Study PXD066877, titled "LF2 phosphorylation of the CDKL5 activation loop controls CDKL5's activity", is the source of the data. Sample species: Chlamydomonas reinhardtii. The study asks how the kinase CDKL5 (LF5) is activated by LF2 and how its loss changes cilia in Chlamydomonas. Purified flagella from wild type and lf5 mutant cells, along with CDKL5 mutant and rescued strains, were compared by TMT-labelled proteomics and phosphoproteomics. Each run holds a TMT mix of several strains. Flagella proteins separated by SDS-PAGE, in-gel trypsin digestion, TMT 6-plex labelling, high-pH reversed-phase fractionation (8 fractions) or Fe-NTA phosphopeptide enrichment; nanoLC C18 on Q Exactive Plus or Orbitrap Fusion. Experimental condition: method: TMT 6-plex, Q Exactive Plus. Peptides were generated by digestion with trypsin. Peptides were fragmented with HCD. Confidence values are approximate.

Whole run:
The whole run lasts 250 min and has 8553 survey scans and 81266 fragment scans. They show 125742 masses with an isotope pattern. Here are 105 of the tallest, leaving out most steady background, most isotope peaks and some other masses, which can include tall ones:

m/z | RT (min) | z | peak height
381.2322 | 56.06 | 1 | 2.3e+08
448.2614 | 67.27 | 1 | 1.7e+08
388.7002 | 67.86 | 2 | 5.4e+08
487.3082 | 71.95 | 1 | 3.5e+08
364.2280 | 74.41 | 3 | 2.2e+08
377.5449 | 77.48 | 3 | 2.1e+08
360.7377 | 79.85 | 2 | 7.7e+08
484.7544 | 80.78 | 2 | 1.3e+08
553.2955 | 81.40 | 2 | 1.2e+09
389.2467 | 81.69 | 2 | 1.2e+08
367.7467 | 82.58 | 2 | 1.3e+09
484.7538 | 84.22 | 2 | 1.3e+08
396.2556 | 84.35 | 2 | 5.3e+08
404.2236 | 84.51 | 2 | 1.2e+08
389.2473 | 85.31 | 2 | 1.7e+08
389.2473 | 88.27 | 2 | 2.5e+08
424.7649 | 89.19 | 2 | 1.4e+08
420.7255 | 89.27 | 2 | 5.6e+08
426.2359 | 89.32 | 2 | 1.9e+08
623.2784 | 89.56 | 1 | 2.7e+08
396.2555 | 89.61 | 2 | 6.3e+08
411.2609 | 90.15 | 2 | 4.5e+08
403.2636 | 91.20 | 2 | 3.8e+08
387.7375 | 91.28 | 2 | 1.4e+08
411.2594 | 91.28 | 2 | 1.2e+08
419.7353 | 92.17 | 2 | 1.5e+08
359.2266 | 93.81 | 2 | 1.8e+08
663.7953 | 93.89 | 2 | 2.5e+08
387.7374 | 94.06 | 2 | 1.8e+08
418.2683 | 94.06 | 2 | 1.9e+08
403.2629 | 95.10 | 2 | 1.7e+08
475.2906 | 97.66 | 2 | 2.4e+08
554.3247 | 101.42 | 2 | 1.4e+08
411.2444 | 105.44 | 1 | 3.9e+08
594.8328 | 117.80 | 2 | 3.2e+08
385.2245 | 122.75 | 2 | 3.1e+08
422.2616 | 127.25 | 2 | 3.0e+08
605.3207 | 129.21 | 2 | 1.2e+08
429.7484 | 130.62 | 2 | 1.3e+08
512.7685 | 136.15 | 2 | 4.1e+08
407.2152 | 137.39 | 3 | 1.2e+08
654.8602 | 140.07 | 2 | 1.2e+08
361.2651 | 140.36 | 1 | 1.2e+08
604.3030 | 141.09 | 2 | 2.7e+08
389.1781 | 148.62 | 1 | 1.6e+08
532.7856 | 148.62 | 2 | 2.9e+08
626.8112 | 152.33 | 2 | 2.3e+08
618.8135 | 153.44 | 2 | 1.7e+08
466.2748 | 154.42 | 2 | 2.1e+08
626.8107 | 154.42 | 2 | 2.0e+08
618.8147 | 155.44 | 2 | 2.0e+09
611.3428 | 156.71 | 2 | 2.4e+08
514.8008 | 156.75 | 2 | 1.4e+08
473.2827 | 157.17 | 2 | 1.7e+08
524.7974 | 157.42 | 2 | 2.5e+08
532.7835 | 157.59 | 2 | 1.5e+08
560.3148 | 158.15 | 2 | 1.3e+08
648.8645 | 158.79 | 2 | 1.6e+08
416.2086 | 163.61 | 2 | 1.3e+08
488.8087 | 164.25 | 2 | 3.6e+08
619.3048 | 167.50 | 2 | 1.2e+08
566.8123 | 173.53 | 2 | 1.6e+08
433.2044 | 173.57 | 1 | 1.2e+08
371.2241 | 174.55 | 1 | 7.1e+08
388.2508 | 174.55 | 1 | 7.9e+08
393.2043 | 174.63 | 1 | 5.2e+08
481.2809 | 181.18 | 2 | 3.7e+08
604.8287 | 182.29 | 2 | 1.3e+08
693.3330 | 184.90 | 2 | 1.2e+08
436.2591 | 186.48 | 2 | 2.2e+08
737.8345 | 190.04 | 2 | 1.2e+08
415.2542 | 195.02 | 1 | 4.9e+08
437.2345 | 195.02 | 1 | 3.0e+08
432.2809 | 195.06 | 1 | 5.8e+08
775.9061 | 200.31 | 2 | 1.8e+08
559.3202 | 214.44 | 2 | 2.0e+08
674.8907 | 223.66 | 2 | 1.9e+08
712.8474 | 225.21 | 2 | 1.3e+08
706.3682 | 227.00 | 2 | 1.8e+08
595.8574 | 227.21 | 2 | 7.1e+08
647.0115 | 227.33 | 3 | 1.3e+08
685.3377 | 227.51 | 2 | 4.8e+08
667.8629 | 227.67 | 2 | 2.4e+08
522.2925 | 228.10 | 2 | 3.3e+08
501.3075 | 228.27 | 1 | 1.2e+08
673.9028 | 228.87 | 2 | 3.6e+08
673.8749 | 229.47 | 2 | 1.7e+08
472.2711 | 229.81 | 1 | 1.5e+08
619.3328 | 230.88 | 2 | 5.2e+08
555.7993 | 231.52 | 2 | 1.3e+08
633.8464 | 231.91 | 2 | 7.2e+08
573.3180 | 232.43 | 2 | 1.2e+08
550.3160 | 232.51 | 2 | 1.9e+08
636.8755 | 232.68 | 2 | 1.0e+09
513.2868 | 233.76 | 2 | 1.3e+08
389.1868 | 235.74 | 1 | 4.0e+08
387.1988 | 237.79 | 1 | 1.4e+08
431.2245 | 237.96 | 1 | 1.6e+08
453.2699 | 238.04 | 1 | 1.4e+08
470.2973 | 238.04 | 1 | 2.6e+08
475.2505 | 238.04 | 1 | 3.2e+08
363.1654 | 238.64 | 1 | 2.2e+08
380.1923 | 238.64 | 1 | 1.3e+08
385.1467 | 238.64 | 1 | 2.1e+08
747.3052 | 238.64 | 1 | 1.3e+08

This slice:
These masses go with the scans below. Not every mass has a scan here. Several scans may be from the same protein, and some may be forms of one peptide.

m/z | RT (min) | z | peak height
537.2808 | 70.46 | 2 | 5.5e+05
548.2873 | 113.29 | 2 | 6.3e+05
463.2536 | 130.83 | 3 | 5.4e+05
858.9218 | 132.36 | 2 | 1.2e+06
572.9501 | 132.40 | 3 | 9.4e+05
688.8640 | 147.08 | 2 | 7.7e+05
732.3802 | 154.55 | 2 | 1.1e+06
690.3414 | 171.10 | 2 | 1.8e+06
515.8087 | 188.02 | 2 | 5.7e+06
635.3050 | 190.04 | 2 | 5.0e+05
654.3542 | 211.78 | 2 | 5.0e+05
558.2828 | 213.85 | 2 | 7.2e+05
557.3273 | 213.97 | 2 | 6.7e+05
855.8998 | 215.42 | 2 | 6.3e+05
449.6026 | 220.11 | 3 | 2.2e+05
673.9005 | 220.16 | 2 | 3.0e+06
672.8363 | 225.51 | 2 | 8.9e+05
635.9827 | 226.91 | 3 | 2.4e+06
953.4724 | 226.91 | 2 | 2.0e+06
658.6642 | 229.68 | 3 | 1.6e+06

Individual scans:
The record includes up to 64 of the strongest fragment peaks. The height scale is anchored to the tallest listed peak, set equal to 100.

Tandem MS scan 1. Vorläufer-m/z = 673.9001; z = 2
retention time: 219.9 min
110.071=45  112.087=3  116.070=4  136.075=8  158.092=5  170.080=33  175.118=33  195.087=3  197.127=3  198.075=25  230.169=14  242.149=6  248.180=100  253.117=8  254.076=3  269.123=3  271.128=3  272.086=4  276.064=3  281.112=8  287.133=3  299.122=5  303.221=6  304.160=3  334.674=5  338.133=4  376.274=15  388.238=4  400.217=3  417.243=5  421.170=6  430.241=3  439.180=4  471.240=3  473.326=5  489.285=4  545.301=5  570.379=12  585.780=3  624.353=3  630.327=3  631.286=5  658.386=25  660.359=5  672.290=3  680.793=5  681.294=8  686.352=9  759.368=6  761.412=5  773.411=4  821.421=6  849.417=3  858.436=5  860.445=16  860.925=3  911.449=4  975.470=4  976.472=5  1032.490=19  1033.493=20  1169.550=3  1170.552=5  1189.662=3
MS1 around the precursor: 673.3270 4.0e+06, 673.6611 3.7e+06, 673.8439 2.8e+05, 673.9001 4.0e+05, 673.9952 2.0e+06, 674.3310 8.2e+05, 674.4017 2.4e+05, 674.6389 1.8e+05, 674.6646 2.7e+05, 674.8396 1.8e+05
Interpretation: [+229.1629]-AEAEEVLK[+229.1629] (90%)
Protein: Uncharacterized protein (CHLRE_12g486650v5, A0A2K3D2F4)
Ion assignments: 376.274 y1, 230.169 intact tag, 759.368 b5, 858.436 b6, 630.327 b4

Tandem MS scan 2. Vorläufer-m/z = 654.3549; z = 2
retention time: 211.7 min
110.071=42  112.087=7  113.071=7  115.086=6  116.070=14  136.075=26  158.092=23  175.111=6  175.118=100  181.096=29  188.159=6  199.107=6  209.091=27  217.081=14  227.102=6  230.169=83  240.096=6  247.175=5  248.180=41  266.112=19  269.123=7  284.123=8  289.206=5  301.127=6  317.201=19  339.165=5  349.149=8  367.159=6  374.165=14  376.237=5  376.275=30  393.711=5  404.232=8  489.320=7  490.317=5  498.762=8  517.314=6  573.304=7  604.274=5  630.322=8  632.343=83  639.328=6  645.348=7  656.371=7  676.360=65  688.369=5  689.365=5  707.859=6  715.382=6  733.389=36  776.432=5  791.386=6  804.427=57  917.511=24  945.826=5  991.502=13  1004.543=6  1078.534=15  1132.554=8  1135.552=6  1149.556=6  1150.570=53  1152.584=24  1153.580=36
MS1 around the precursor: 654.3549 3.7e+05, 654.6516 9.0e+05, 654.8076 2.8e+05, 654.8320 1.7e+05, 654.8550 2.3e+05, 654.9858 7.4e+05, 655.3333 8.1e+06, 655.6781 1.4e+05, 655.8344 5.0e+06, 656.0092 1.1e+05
Interpretation: [+229.1629]-SSLDTALSER (99%)
Protein: a variant or close relative of TmcB/TmcC TPR repeats domain-containing protein (CHLRE_01g004157v5, A0A2K3E4W9)
Ion assignments: 175.118 y1, 230.169 intact tag, 632.343 b4, 676.360 y6, 804.427 b6, 733.389 b5, 917.511 b7, 158.092 y1-NH3, 317.201 b1, 217.081 internal DT, 374.165 y3-NH3, 991.502 y9, 404.232 b2, 645.348 precursor-H2O++, 112.087 imm R-NH3, 489.320 a3, 791.386 y7, 1004.543 b8, 715.382 b5-H2O, 517.314 b3, 376.237 a2, 776.432 a6, 289.206 a1

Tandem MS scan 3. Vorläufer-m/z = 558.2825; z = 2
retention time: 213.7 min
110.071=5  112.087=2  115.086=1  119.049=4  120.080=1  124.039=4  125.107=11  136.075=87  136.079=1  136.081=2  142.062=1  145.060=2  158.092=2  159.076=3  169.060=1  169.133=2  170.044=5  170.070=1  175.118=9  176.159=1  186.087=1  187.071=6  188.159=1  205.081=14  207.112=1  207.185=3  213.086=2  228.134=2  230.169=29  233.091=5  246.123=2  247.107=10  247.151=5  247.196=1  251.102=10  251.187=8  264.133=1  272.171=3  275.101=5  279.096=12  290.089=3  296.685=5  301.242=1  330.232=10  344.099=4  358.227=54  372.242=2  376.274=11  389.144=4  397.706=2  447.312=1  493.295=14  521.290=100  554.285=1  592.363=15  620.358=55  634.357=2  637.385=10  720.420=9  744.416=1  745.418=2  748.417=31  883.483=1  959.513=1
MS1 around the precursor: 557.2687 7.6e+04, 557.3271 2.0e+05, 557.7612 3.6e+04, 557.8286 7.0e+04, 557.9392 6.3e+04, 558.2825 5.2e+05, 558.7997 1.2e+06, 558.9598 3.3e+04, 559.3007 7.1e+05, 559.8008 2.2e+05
Interpretation: not identified

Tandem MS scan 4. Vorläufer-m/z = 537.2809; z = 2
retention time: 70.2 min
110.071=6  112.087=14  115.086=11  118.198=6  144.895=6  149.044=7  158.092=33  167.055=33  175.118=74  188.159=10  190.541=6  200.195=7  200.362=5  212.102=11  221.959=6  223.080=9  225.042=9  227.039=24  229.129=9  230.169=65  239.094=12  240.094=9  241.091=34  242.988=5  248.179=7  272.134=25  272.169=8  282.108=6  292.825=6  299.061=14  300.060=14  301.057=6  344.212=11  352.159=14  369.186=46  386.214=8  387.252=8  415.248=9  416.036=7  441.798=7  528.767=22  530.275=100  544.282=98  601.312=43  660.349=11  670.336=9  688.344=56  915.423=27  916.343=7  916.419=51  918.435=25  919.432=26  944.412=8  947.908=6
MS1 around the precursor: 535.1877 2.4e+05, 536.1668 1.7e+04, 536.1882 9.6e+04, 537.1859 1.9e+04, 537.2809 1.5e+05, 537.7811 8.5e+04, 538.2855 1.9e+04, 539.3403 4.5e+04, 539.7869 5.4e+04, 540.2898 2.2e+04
Interpretation: [+229.1629]-NADASPNR (80%)
Protein: Uncharacterized protein (CHLRE_05g236700v5, A0A2K3DSU5), if the peptide is right
Ion assignments: 530.275 b3, 544.282 y5, 175.118 y1, 230.169 intact tag, 688.344 b5, 369.186 y3-NH3, 601.312 b4, 158.092 y1-NH3, 272.134 y2-NH3, 528.767 precursor-NH3++, 112.087 imm R-NH3, 660.349 a5, 344.212 b1, 212.102 internal PN, 415.248 b2, 670.336 b5-H2O, 387.252 a2, 386.214 y3

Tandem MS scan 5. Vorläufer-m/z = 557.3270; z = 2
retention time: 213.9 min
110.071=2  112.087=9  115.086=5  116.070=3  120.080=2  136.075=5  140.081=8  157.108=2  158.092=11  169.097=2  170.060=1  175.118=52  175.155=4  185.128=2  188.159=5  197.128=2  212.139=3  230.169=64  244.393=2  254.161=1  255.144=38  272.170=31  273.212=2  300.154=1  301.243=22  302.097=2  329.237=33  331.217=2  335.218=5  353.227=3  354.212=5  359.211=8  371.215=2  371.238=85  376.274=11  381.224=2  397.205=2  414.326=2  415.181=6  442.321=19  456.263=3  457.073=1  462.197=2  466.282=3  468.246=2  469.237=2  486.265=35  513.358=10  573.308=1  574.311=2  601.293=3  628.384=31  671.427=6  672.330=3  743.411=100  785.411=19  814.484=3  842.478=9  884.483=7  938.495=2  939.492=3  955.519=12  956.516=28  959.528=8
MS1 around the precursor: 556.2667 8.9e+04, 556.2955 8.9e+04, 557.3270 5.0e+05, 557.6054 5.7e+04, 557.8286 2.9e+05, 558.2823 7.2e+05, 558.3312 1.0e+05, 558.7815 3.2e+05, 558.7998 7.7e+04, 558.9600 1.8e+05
Interpretation: [+229.1629]-VLADDVPR (99%)
Protein: Uncharacterized protein (CHLRE_12g486650v5, A0A2K3D2F4)
Ion assignments: 743.411 b5, 371.238 y3, 230.169 intact tag, 175.118 y1, 255.144 y2-NH3, 486.265 y4, 329.237 b1, 272.170 y2, 628.384 b4, 301.243 a1, 442.321 b2, 785.411 y7, 158.092 y1-NH3, 513.358 b3, 112.087 imm R-NH3, 842.478 b6, 415.181 internal LADD, 354.212 y3-NH3, 814.484 a6, 601.293 y5, 353.227 y3-H2O, 672.330 y6, 414.326 a2, 157.108 y1-H2O, 469.237 y4-NH3, 185.128 internal LA, 197.128 internal VP, 302.097 internal ADD, 254.161 y2-H2O, 300.154 internal LAD

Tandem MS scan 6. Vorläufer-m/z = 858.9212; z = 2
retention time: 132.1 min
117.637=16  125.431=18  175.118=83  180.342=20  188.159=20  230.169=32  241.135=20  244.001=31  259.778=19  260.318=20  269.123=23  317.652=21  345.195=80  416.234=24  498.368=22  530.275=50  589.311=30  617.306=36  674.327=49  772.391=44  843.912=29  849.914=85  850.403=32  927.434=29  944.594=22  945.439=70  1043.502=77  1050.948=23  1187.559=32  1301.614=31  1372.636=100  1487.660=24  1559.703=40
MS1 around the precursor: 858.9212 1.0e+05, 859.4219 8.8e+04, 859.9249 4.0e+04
Interpretation: [+229.1629]-DANSGPSSPGGSAVER (90%)
Protein: Uncharacterized protein (CHLRE_06g291850v5, A0A2K3DQB9)
Ion assignments: 1372.636 y15, 849.914 precursor-H2O++, 175.118 y1, 345.195 b1, 1043.502 y11, 945.439 b8, 530.275 b3, 674.327 b5, 772.391 y8, 617.306 b4, 1187.559 y13, 230.169 intact tag, 850.403 precursor-NH3++, 589.311 a4, 927.434 b8-H2O, 416.234 b2

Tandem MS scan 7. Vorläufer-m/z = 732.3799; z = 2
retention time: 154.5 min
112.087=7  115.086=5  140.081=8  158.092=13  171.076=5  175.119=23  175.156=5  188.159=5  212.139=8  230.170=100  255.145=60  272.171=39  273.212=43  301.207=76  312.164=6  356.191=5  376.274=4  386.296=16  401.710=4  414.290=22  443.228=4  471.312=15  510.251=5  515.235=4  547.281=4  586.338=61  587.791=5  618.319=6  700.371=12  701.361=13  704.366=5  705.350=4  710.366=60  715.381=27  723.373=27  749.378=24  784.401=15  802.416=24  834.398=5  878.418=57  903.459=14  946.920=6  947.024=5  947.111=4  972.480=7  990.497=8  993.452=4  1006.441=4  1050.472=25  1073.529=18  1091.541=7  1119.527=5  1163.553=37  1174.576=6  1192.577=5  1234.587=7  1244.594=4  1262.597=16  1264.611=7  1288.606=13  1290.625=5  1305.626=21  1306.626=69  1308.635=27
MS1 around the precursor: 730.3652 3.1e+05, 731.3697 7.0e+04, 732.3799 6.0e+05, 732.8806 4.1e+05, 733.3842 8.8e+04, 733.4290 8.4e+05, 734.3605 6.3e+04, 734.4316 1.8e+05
Interpretation: [+229.1629]-ALGDESTSTTPR (99%)
Protein: Methyltransferase domain-containing protein (CHLRE_17g699350v5, A0A2K3CNU8)
Ion assignments: 230.170 intact tag, 301.207 b1, 586.338 b4, 255.145 y2-NH3, 878.418 y8, 273.212 a1, 272.171 y2, 1163.553 y11, 723.373 precursor-H2O++, 715.381 b5, 1050.472 y10, 749.378 y7, 802.416 b6, 175.119 y1, 414.290 b2, 1073.529 b9-H2O, 386.296 a2, 471.312 b3, 784.401 b6-H2O, 903.459 b7, 158.092 y1-NH3, 990.497 b8, 1091.541 b9, 112.087 imm R-NH3, 972.480 b8-H2O, 1174.576 b10-H2O, 356.191 y3-NH3, 1192.577 b10, 993.452 y9

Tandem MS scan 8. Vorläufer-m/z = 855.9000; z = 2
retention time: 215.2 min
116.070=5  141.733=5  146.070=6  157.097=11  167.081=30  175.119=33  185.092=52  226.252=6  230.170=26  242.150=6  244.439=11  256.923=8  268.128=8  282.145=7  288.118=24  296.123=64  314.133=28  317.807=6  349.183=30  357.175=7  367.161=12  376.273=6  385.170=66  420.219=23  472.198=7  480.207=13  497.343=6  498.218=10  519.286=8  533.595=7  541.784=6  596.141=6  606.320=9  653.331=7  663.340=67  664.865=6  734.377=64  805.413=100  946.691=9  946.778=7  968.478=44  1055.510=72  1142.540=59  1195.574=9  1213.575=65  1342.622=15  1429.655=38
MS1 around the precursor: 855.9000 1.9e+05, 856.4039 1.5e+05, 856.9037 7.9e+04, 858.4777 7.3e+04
Interpretation: [+42.0106]-AAPSEASSYAAGSVASSR (99%)
Protein: TmcB/TmcC TPR repeats domain-containing protein (CHLRE_01g004157v5, A0A2K3E4W9)
Ion assignments: 805.413 y9, 1055.510 y11, 663.340 y7, 385.170 internal APSE, 1213.575 y13, 296.123 internal PSE-H2O, 734.377 y8, 1142.540 y12, 185.092 b2, 968.478 y10, 1429.655 y15, 175.119 y1, 167.081 b2-H2O, 349.183 y3, 314.133 internal PSE, 288.118 internal SEA, 420.219 y4, 1342.622 y14, 480.207 b5-H2O, 157.097 a2, 498.218 b5, 1195.574 y13-H2O, 606.320 y6, 519.286 y5, 282.145 b3

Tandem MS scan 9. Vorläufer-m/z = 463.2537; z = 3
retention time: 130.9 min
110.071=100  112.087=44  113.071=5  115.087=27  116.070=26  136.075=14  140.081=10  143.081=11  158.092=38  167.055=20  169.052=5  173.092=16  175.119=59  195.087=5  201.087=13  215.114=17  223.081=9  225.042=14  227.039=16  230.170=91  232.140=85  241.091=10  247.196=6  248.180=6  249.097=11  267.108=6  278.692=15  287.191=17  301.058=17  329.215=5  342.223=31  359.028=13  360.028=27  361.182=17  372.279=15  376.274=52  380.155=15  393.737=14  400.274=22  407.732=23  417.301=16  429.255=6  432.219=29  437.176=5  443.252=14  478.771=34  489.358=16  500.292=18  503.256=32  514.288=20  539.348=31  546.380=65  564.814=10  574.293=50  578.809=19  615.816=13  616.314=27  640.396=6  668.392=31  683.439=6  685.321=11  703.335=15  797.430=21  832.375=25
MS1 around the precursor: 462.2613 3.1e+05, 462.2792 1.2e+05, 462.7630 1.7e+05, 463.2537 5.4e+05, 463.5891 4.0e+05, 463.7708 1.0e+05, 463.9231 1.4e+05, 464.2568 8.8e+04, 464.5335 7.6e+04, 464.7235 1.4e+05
Interpretation: [+229.1629]-GLREEAAAEGR (99%)
Protein: CBS domain-containing protein (CHLRE_12g484350v5, A0A2K3D1M9)
Ion assignments: 230.170 intact tag, 232.140 y2, 175.119 y1, 574.293 y6, 112.087 imm R-NH3, 158.092 y1-NH3, 478.771 b7++, 503.256 y5, 668.392 b4-NH3, 539.348 b3-NH3, 432.219 y4, 115.087 internal AA-CO, 832.375 y8, 407.732 b5++, 400.274 b2, 797.430 b5-NH3, 514.288 b8++, 578.809 b9++, 361.182 y3, 215.114 y2-NH3, 287.191 b1, 173.092 internal EA-CO, 372.279 a2, 703.335 y7, 278.692 b3++, 443.252 b6++, 201.087 internal EA, 685.321 y7-H2O, 143.081 internal AA

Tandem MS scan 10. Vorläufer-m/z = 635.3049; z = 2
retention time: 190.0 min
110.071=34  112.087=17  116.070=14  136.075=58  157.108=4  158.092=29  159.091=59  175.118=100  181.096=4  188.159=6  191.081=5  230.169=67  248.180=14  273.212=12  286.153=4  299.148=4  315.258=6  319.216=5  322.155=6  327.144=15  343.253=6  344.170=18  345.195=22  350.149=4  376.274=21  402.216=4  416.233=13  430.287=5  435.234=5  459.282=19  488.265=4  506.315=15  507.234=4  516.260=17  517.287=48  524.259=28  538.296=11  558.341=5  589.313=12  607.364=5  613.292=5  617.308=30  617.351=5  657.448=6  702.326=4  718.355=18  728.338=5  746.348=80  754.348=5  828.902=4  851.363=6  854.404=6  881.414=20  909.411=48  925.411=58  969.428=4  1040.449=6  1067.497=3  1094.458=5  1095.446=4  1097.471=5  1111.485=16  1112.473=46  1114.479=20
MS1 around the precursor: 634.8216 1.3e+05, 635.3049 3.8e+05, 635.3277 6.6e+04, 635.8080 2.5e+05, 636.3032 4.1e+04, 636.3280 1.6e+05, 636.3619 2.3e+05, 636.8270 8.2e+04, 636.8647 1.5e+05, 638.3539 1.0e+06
Interpretation: [+229.1629]-DGNTEYWR (95%)
Protein: Uncharacterized protein (CHLRE_06g291850v5, A0A2K3DQB9)
Ion assignments: 175.118 y1, 746.348 b5, 230.169 intact tag, 159.091 imm W, 925.411 y7, 136.075 imm Y, 909.411 b6, 617.308 b4, 158.092 y1-NH3, 524.259 y3, 345.195 b1, 881.414 a6, 718.355 a5, 344.170 y2-NH3, 516.260 b3, 112.087 imm R-NH3, 589.313 a4, 322.155 internal YW-CO, 851.363 y6-NH3, 754.348 y5, 728.338 b5-H2O, 488.265 a3, 507.234 y3-NH3, 350.149 internal YW, 402.216 b2, 157.108 y1-H2O

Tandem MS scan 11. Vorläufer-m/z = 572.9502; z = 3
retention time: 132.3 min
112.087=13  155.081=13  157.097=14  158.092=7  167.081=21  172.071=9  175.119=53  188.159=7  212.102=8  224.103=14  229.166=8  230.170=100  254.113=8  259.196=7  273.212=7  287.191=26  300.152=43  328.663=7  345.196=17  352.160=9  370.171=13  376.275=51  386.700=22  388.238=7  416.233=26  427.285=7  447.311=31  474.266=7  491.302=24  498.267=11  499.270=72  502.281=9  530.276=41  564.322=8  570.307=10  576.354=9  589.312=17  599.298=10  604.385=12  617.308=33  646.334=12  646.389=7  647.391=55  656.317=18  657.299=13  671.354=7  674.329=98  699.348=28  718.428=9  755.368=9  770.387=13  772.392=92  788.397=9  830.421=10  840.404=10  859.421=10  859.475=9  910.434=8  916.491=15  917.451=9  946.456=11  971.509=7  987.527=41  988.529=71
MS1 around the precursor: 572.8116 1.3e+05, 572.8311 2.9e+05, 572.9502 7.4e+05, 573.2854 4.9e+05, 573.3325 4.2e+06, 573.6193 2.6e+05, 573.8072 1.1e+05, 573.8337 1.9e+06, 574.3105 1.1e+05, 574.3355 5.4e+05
Same neutral mass as scan 6, at another charge and at about the same time. Shared peaks include scan 6's b1, b2, b3, b4, b5, y1 and y8.
Interpretation: [+229.1629]-DANSGPSSPGGSAVER (99%)
Protein: Uncharacterized protein (CHLRE_06g291850v5, A0A2K3DQB9)
Ion assignments: 230.170 intact tag, 674.329 b5, 772.392 y8, 175.119 y1, 300.152 internal AVE, 530.276 b3, 617.308 b4, 416.233 b2, 386.700 y8++, 656.317 b5-H2O, 345.196 b1, 589.312 a4, 112.087 imm R-NH3, 657.299 b5-NH3, 370.171 internal PGGSA, 646.334 a5, 946.456 y10, 859.421 y9, 840.404 b7-H2O, 599.298 b4-H2O, 755.368 y8-NH3, 502.281 a3, 212.102 internal PGG, 158.092 y1-NH3, 388.238 a2, 474.266 y4
Probably co-isolated: [+229.1629]-GPDAEAK[+229.1629]/2 at m/z 573.33, with 376.275 y1, 447.311 y2, 499.270 b3, 570.307 b4, 576.354 y3, 647.391 y4, 699.348 b5, 770.387 b6, 859.475 y6

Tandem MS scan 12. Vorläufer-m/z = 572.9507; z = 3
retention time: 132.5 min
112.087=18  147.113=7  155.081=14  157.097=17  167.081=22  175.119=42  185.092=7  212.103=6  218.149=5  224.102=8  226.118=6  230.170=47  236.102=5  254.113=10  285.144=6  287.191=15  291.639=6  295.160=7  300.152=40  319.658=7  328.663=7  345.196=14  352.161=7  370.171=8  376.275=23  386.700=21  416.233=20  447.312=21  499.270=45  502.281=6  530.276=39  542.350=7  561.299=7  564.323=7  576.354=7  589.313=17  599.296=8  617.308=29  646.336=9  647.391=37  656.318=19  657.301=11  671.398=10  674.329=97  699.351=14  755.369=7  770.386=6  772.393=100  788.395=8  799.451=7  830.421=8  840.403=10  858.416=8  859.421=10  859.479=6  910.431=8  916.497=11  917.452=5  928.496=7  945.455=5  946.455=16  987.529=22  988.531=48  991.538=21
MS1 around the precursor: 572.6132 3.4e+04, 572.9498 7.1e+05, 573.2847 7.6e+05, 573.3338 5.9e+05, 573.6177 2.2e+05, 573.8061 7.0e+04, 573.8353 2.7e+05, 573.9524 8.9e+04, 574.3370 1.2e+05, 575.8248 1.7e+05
Same precursor as scan 11 and at about the same time. Recurring here: that scan's b3, b4, b5, y1, y8, y8++, y9 and y10.
Interpretation: [+229.1629]-DANSGPSSPGGSAVER (99%)
Protein: Uncharacterized protein (CHLRE_06g291850v5, A0A2K3DQB9)
Ion assignments: 772.393 y8, 674.329 b5, 230.170 intact tag, 175.119 y1, 300.152 internal AVE, 530.276 b3, 617.308 b4, 167.081 internal PS-H2O, 386.700 y8++, 416.233 b2, 656.318 b5-H2O, 112.087 imm R-NH3, 589.313 a4, 157.097 internal PS-CO, 946.455 y10, 155.081 internal GP, 345.196 b1, 657.301 b5-NH3, 840.403 b7-H2O, 859.421 y9, 646.336 a5, 858.416 b7, 370.171 internal PGGSA, 830.421 a7, 599.296 b4-H2O, 185.092 internal PS, 755.369 y8-NH3, 561.299 y5, 502.281 a3, 212.103 internal PGG
Probably co-isolated: [+229.1629]-GPDAEAK[+229.1629]/2 at m/z 573.33, with 376.275 y1, 447.312 y2, 499.270 b3, 576.354 y3, 647.391 y4, 699.351 b5, 770.386 b6

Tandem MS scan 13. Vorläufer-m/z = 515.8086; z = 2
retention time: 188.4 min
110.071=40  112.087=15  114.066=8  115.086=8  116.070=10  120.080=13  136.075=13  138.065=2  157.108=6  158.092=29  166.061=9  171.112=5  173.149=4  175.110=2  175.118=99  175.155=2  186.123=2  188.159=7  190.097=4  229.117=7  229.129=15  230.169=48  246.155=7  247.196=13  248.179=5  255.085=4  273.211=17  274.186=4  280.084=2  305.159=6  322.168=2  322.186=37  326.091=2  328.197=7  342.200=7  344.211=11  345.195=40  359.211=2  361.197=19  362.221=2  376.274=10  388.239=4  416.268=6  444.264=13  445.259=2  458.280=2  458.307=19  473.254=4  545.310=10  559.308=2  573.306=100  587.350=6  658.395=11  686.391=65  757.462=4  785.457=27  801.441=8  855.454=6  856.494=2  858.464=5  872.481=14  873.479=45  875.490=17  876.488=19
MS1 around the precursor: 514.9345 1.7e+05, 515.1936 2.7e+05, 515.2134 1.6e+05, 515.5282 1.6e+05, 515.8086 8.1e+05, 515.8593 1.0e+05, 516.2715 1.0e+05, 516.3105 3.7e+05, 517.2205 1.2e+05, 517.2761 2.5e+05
Interpretation: [+229.1629]-DVEIVAR (90%); [+229.1629]-DVELVAR (5%)
Protein: TmcB/TmcC TPR repeats domain-containing protein (CHLRE_01g004157v5, A0A2K3E4W9)
Ion assignments (best match): 573.306 b3, 175.118 y1, 686.391 b4, 230.169 intact tag, 345.195 b1, 158.092 y1-NH3, 785.457 b5, 458.307 y4, 229.129 y2-NH3, 112.087 imm R-NH3, 444.264 b2, 658.395 a4, 545.310 a3, 342.200 internal VEI, 328.197 y3-NH3, 246.155 y2, 229.117 internal VE, 416.268 a2, 157.108 y1-H2O, 587.350 y5, 171.112 internal VA, 757.462 a5, 856.494 b6

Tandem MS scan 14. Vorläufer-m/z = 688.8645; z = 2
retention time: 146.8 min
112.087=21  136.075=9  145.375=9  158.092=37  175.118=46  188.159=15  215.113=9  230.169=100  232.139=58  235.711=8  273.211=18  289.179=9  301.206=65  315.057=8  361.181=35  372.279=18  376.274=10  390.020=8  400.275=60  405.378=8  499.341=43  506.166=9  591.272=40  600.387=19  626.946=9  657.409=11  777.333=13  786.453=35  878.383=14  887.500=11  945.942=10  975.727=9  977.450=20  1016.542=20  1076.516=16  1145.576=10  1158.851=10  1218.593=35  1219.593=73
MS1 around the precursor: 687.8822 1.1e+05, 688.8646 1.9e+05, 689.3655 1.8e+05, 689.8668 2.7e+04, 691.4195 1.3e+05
Interpretation: [+229.1629]-AVVTGETEEGR (99%)
Protein: Uncharacterized protein (CHLRE_06g291850v5, A0A2K3DQB9)
Ion assignments: 230.169 intact tag, 301.206 b1, 400.275 b2, 232.139 y2, 175.118 y1, 499.341 b3, 591.272 y5, 158.092 y1-NH3, 361.181 y3, 786.453 b6, 112.087 imm R-NH3, 977.450 y9, 1016.542 b8, 600.387 b4, 273.211 a1, 372.279 a2, 1076.516 y10, 878.383 y8, 777.333 y7, 657.409 b5, 887.500 b7, 1145.576 b9, 215.113 y2-NH3

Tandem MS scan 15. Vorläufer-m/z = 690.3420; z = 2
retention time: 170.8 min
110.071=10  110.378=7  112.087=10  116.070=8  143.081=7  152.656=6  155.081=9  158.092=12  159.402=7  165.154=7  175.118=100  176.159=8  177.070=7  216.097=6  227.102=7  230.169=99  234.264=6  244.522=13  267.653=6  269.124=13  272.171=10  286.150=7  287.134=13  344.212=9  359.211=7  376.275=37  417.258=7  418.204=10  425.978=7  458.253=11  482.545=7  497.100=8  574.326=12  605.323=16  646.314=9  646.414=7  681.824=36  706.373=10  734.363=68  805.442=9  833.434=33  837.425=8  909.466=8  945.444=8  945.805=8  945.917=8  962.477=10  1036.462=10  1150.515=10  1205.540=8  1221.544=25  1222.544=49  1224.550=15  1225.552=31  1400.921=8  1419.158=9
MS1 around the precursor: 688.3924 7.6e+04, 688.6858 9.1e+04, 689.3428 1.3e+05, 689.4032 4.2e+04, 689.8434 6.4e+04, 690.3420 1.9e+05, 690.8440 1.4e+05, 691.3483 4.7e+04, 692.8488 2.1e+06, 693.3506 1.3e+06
Interpretation: [+229.1629]-NNFEVENER (99%)
Protein: Importin N-terminal domain-containing protein (CHLRE_01g034000v5, A0A2K3E702)
Ion assignments: 175.118 y1, 230.169 intact tag, 734.363 b4, 681.824 precursor-NH3++, 833.434 b5, 605.323 b3, 287.134 y2-NH3, 158.092 y1-NH3, 458.253 b2, 706.373 a4, 418.204 y3, 112.087 imm R-NH3, 1036.462 y8, 962.477 b6, 344.212 b1, 805.442 a5, 646.314 y5, 945.444 b6-NH3, 286.150 y2-H2O

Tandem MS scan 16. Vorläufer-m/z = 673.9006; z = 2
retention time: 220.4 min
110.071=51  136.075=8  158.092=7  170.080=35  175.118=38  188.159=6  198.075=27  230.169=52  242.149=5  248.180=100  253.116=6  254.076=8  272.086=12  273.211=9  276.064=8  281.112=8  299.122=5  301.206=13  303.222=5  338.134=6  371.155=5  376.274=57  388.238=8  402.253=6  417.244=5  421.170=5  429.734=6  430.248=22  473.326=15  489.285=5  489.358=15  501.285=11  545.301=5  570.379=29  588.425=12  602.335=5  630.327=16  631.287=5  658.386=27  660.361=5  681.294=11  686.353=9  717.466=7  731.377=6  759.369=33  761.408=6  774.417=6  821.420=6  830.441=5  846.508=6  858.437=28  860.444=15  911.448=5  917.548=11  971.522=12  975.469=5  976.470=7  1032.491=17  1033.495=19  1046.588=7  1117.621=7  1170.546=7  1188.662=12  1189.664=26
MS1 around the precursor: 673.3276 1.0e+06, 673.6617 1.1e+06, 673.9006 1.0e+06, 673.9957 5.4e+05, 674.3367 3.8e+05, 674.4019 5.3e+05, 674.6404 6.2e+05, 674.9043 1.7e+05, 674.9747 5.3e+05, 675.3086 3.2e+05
The same precursor as scan 1. Recurring here: scan 1's b4, b5, b6 and y1.
Interpretation: [+229.1629]-AEAEEVLK[+229.1629] (99%)
Protein: Uncharacterized protein (CHLRE_12g486650v5, A0A2K3D2F4)
Ion assignments: 376.274 y1, 230.169 intact tag, 759.369 b5, 858.437 b6, 430.248 b2, 630.327 b4, 489.358 y2, 301.206 b1, 971.522 b7, 588.425 y3, 917.548 y6, 501.285 b3, 273.211 a1, 717.466 y4, 1046.588 y7, 402.253 a2, 731.377 a5, 846.508 y5, 602.335 a4, 830.441 a6

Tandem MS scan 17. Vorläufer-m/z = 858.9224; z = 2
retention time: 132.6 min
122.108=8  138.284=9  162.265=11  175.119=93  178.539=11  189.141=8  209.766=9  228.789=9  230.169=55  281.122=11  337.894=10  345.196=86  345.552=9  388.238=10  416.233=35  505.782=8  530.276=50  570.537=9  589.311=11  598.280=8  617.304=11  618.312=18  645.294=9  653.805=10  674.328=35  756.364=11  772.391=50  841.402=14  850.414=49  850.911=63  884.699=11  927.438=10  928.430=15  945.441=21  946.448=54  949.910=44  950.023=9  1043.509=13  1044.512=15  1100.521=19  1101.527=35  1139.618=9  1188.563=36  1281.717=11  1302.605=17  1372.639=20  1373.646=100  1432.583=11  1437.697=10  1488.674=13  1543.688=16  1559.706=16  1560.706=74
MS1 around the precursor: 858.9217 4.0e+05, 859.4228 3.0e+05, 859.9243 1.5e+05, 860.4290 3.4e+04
The same neutral mass as scan 12, at another charge and at about the same time. Shared peaks include that scan's b1, b2, b3, b4, b5, y1, y8 and y10.
Interpretation: [+229.1629]-DANSGPSSPGGSAVER (99%)
Protein: Uncharacterized protein (CHLRE_06g291850v5, A0A2K3DQB9)
Ion assignments: 175.119 y1, 345.196 b1, 850.911 precursor-NH3++ isotope, 230.169 intact tag, 946.448 y10, 772.391 y8, 530.276 b3, 850.414 precursor-NH3++, 674.328 b5, 416.233 b2, 945.441 b8, 1372.639 y15, 1100.521 y12, 618.312 y6, 1044.512 y11 isotope, 1043.509 y11, 589.311 a4, 617.304 b4, 388.238 a2, 927.438 b8-H2O

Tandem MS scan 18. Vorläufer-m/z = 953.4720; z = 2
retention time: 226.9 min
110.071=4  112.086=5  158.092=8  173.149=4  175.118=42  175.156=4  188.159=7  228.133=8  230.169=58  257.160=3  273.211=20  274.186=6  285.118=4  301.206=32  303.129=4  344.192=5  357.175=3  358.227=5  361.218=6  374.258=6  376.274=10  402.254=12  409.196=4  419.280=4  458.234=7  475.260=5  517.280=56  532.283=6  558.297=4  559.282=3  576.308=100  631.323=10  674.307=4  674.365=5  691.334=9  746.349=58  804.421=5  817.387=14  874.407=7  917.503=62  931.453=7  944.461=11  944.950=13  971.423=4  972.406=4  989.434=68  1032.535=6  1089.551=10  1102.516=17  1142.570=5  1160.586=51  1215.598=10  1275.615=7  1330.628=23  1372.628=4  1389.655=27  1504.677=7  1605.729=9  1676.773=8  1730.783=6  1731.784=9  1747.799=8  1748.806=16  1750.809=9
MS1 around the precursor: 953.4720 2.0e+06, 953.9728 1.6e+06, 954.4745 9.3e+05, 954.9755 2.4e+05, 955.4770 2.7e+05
Interpretation: [+229.1629]-ATDNDAGDLLDTNSVR (99%)
Protein: Uncharacterized protein (CHLRE_05g236700v5, A0A2K3DSU5)
Ion assignments: 576.308 y5, 989.434 b8, 917.503 y8, 746.349 b5, 230.169 intact tag, 517.280 b3, 1160.586 y11, 175.118 y1, 301.206 b1, 1389.655 y13, 1330.628 b11, 273.211 a1, 1102.516 b9, 817.387 b6, 944.950 precursor-NH3++, 402.254 b2, 944.461 precursor-H2O++, 631.323 b4, 1215.598 b10, 1089.551 y10, 691.334 y6, 1605.729 y15, 158.092 y1-NH3, 1275.615 y12, 458.234 y4-NH3, 1504.677 y14, 874.407 b7, 274.186 y2, 361.218 y3, 1032.535 y9, 374.258 a2, 804.421 y7, 344.192 y3-NH3, 475.260 y4, 1142.570 y11-H2O, 112.086 imm R-NH3, 285.118 internal TNS-H2O, 1372.628 y13-NH3, 558.297 y5-H2O, 674.307 y6-NH3, 972.406 b8-NH3, 971.423 b8-H2O, 303.129 internal TNS, 257.160 y2-NH3, 559.282 y5-NH3, 357.175 internal AGDL

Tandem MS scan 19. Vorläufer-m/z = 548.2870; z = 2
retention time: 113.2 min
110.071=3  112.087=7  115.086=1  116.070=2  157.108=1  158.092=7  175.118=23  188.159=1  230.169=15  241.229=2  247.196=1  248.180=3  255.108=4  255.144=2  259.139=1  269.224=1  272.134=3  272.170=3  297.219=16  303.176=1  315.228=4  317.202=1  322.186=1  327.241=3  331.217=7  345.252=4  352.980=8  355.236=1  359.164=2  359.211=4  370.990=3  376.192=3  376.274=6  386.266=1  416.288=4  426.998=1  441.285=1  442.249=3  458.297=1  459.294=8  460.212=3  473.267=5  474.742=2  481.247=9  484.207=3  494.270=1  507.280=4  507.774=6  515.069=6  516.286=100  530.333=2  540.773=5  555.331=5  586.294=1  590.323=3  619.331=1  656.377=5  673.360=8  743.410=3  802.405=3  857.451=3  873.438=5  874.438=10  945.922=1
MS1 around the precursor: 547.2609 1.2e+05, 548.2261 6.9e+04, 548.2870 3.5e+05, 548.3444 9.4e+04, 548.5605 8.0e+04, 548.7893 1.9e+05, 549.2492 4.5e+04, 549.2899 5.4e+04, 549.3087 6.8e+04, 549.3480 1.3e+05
Interpretation: [+229.1629]-EM[+15.9949]LTSNR (65%)
Protein: Uncharacterized protein (CHLRE_12g486650v5, A0A2K3D2F4), if the peptide is right
Ion assignments: 516.286 precursor-CH4SO++, 175.118 y1, 230.169 intact tag, 673.360 y6-CH4SO, 331.217 a1, 112.087 imm R-NH3, 158.092 y1-NH3, 555.331 b3-CH4SO, 656.377 b4-CH4SO, 359.211 b1, 857.451 b6-CH4SO, 442.249 b2-CH4SO, 272.134 y2-NH3, 590.323 y5, 743.410 b5-CH4SO, 376.192 y3, 460.212 y4-NH3, 359.164 y3-NH3, 157.108 y1-H2O, 619.331 b3

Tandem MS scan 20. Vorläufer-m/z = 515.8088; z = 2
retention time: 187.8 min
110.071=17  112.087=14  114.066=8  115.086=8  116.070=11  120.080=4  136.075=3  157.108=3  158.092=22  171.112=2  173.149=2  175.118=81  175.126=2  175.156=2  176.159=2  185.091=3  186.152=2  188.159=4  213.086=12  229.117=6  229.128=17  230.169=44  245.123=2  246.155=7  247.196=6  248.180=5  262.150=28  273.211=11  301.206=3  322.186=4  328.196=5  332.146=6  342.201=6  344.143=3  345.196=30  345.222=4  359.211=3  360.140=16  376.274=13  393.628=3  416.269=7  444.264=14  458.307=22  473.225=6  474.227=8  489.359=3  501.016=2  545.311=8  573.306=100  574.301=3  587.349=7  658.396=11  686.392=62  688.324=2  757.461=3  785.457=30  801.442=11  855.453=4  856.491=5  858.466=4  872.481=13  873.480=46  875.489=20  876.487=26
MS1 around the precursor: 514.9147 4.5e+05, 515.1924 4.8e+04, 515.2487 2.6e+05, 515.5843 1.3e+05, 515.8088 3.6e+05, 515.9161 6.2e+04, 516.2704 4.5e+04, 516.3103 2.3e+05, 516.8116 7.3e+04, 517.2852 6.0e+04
The same precursor as scan 13. Shared peaks include that scan's b3, b4, b5, b6, y1, y2, y4 and y5.
Interpretation: [+229.1629]-DVEIVAR (95%); [+229.1629]-DVELVAR (5%)
Protein: TmcB/TmcC TPR repeats domain-containing protein (CHLRE_01g004157v5, A0A2K3E4W9)
Ion assignments (best match): 573.306 b3, 175.118 y1, 686.392 b4, 230.169 intact tag, 345.196 b1, 785.457 b5, 458.307 y4, 158.092 y1-NH3, 229.128 y2-NH3, 444.264 b2, 112.087 imm R-NH3, 658.396 a4, 545.311 a3, 587.349 y5, 416.269 a2, 246.155 y2, 342.201 internal VEI, 229.117 internal VE, 328.196 y3-NH3, 856.491 b6, 345.222 y3, 757.461 a5, 157.108 y1-H2O, 171.112 internal VA

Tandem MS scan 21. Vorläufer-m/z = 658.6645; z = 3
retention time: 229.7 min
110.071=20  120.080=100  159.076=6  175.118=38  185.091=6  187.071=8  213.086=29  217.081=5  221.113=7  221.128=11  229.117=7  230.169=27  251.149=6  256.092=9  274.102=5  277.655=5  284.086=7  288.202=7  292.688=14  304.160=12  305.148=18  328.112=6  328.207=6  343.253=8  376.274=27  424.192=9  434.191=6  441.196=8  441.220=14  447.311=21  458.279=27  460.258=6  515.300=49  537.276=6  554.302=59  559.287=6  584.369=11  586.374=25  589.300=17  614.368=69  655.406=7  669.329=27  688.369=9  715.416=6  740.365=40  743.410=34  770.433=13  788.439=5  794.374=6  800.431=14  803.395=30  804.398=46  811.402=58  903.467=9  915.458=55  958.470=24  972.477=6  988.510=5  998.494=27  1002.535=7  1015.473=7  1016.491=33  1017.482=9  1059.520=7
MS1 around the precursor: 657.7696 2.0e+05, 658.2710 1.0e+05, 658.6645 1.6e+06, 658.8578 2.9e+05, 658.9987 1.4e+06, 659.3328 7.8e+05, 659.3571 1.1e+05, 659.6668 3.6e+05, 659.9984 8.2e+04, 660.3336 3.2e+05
Interpretation: [+229.1629]-LDGVEGDTFAADLHER (99%)
Protein: Uncharacterized protein (CHLRE_06g291850v5, A0A2K3DQB9)
Ion assignments: 120.080 imm F, 614.368 b4, 554.302 y4, 811.402 y7, 915.458 b7, 515.300 b3, 740.365 y6, 175.118 y1, 743.410 b5, 230.169 intact tag, 458.279 b2, 998.494 b8-H2O, 669.329 y5, 586.374 a4, 958.470 y8, 110.071 imm H, 800.431 b6, 441.220 y3, 304.160 y2, 424.192 y3-NH3, 256.092 internal GDT-H2O, 187.071 internal EG, 343.253 b1, 229.117 internal VE, 221.113 y3++, 1059.520 y9, 159.076 internal EG-CO, 251.149 internal LH, 715.416 a5, 794.374 y7-NH3, 537.276 y4-NH3, 217.081 internal DT, 277.655 y4++, 274.102 internal GDT

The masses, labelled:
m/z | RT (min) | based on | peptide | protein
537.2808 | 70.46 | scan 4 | [+229.1629]-NADASPNR (uncertain) | Uncharacterized protein (A0A2K3DSU5), if the peptide is right
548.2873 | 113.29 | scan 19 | [+229.1629]-EM[+15.9949]LTSNR (uncertain) | Uncharacterized protein (A0A2K3D2F4), if the peptide is right
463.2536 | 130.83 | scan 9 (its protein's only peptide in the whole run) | [+229.1629]-GLREEAAAEGR | CBS domain-containing protein (A0A2K3D1M9) (rests on one peptide)
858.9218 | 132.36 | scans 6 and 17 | [+229.1629]-DANSGPSSPGGSAVER | Uncharacterized protein (A0A2K3DQB9)
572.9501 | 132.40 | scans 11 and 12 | [+229.1629]-DANSGPSSPGGSAVER | Uncharacterized protein (A0A2K3DQB9)
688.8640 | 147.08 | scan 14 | [+229.1629]-AVVTGETEEGR | Uncharacterized protein (A0A2K3DQB9)
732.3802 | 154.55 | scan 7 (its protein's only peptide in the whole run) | [+229.1629]-ALGDESTSTTPR | Methyltransferase domain-containing protein (A0A2K3CNU8) (rests on one peptide)
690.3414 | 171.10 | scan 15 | [+229.1629]-NNFEVENER | Importin N-terminal domain-containing protein (A0A2K3E702)
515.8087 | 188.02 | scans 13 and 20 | [+229.1629]-DVEIVAR | TmcB/TmcC TPR repeats domain-containing protein (A0A2K3E4W9)
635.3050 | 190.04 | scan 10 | [+229.1629]-DGNTEYWR | Uncharacterized protein (A0A2K3DQB9)
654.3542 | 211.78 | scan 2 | [+229.1629]-SSLDTALSER | a variant or close relative of TmcB/TmcC TPR repeats domain-containing protein (A0A2K3E4W9)
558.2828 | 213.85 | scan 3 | unknown | -
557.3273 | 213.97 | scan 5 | [+229.1629]-VLADDVPR | Uncharacterized protein (A0A2K3D2F4)
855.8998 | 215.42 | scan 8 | [+42.0106]-AAPSEASSYAAGSVASSR | TmcB/TmcC TPR repeats domain-containing protein (A0A2K3E4W9)
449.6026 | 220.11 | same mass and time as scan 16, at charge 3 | [+229.1629]-AEAEEVLK[+229.1629] | Uncharacterized protein (A0A2K3D2F4)
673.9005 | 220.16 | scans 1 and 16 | [+229.1629]-AEAEEVLK[+229.1629] | Uncharacterized protein (A0A2K3D2F4)
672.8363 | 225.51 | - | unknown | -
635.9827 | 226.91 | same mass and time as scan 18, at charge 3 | [+229.1629]-ATDNDAGDLLDTNSVR | Uncharacterized protein (A0A2K3DSU5)
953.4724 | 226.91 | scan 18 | [+229.1629]-ATDNDAGDLLDTNSVR | Uncharacterized protein (A0A2K3DSU5)
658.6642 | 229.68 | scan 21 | [+229.1629]-LDGVEGDTFAADLHER | Uncharacterized protein (A0A2K3DQB9)

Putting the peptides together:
- Scans 1, 5 and 16: 2 peptides of Uncharacterized protein (CHLRE_12g486650v5, A0A2K3D2F4). These scans cover residues 222-229 and 1271-1278 of its 1565 residues. Scan 19 may belong here too.
- Scans 2, 8, 13 and 20: 3 peptides of TmcB/TmcC TPR repeats domain-containing protein (CHLRE_01g004157v5, A0A2K3E4W9) or of its close relatives.
- Scans 6, 10, 11, 12, 14, 17 and 21: 4 peptides of Uncharacterized protein (CHLRE_06g291850v5, A0A2K3DQB9). These scans cover residues 158-173, 244-267 and 461-471 of its 860 residues.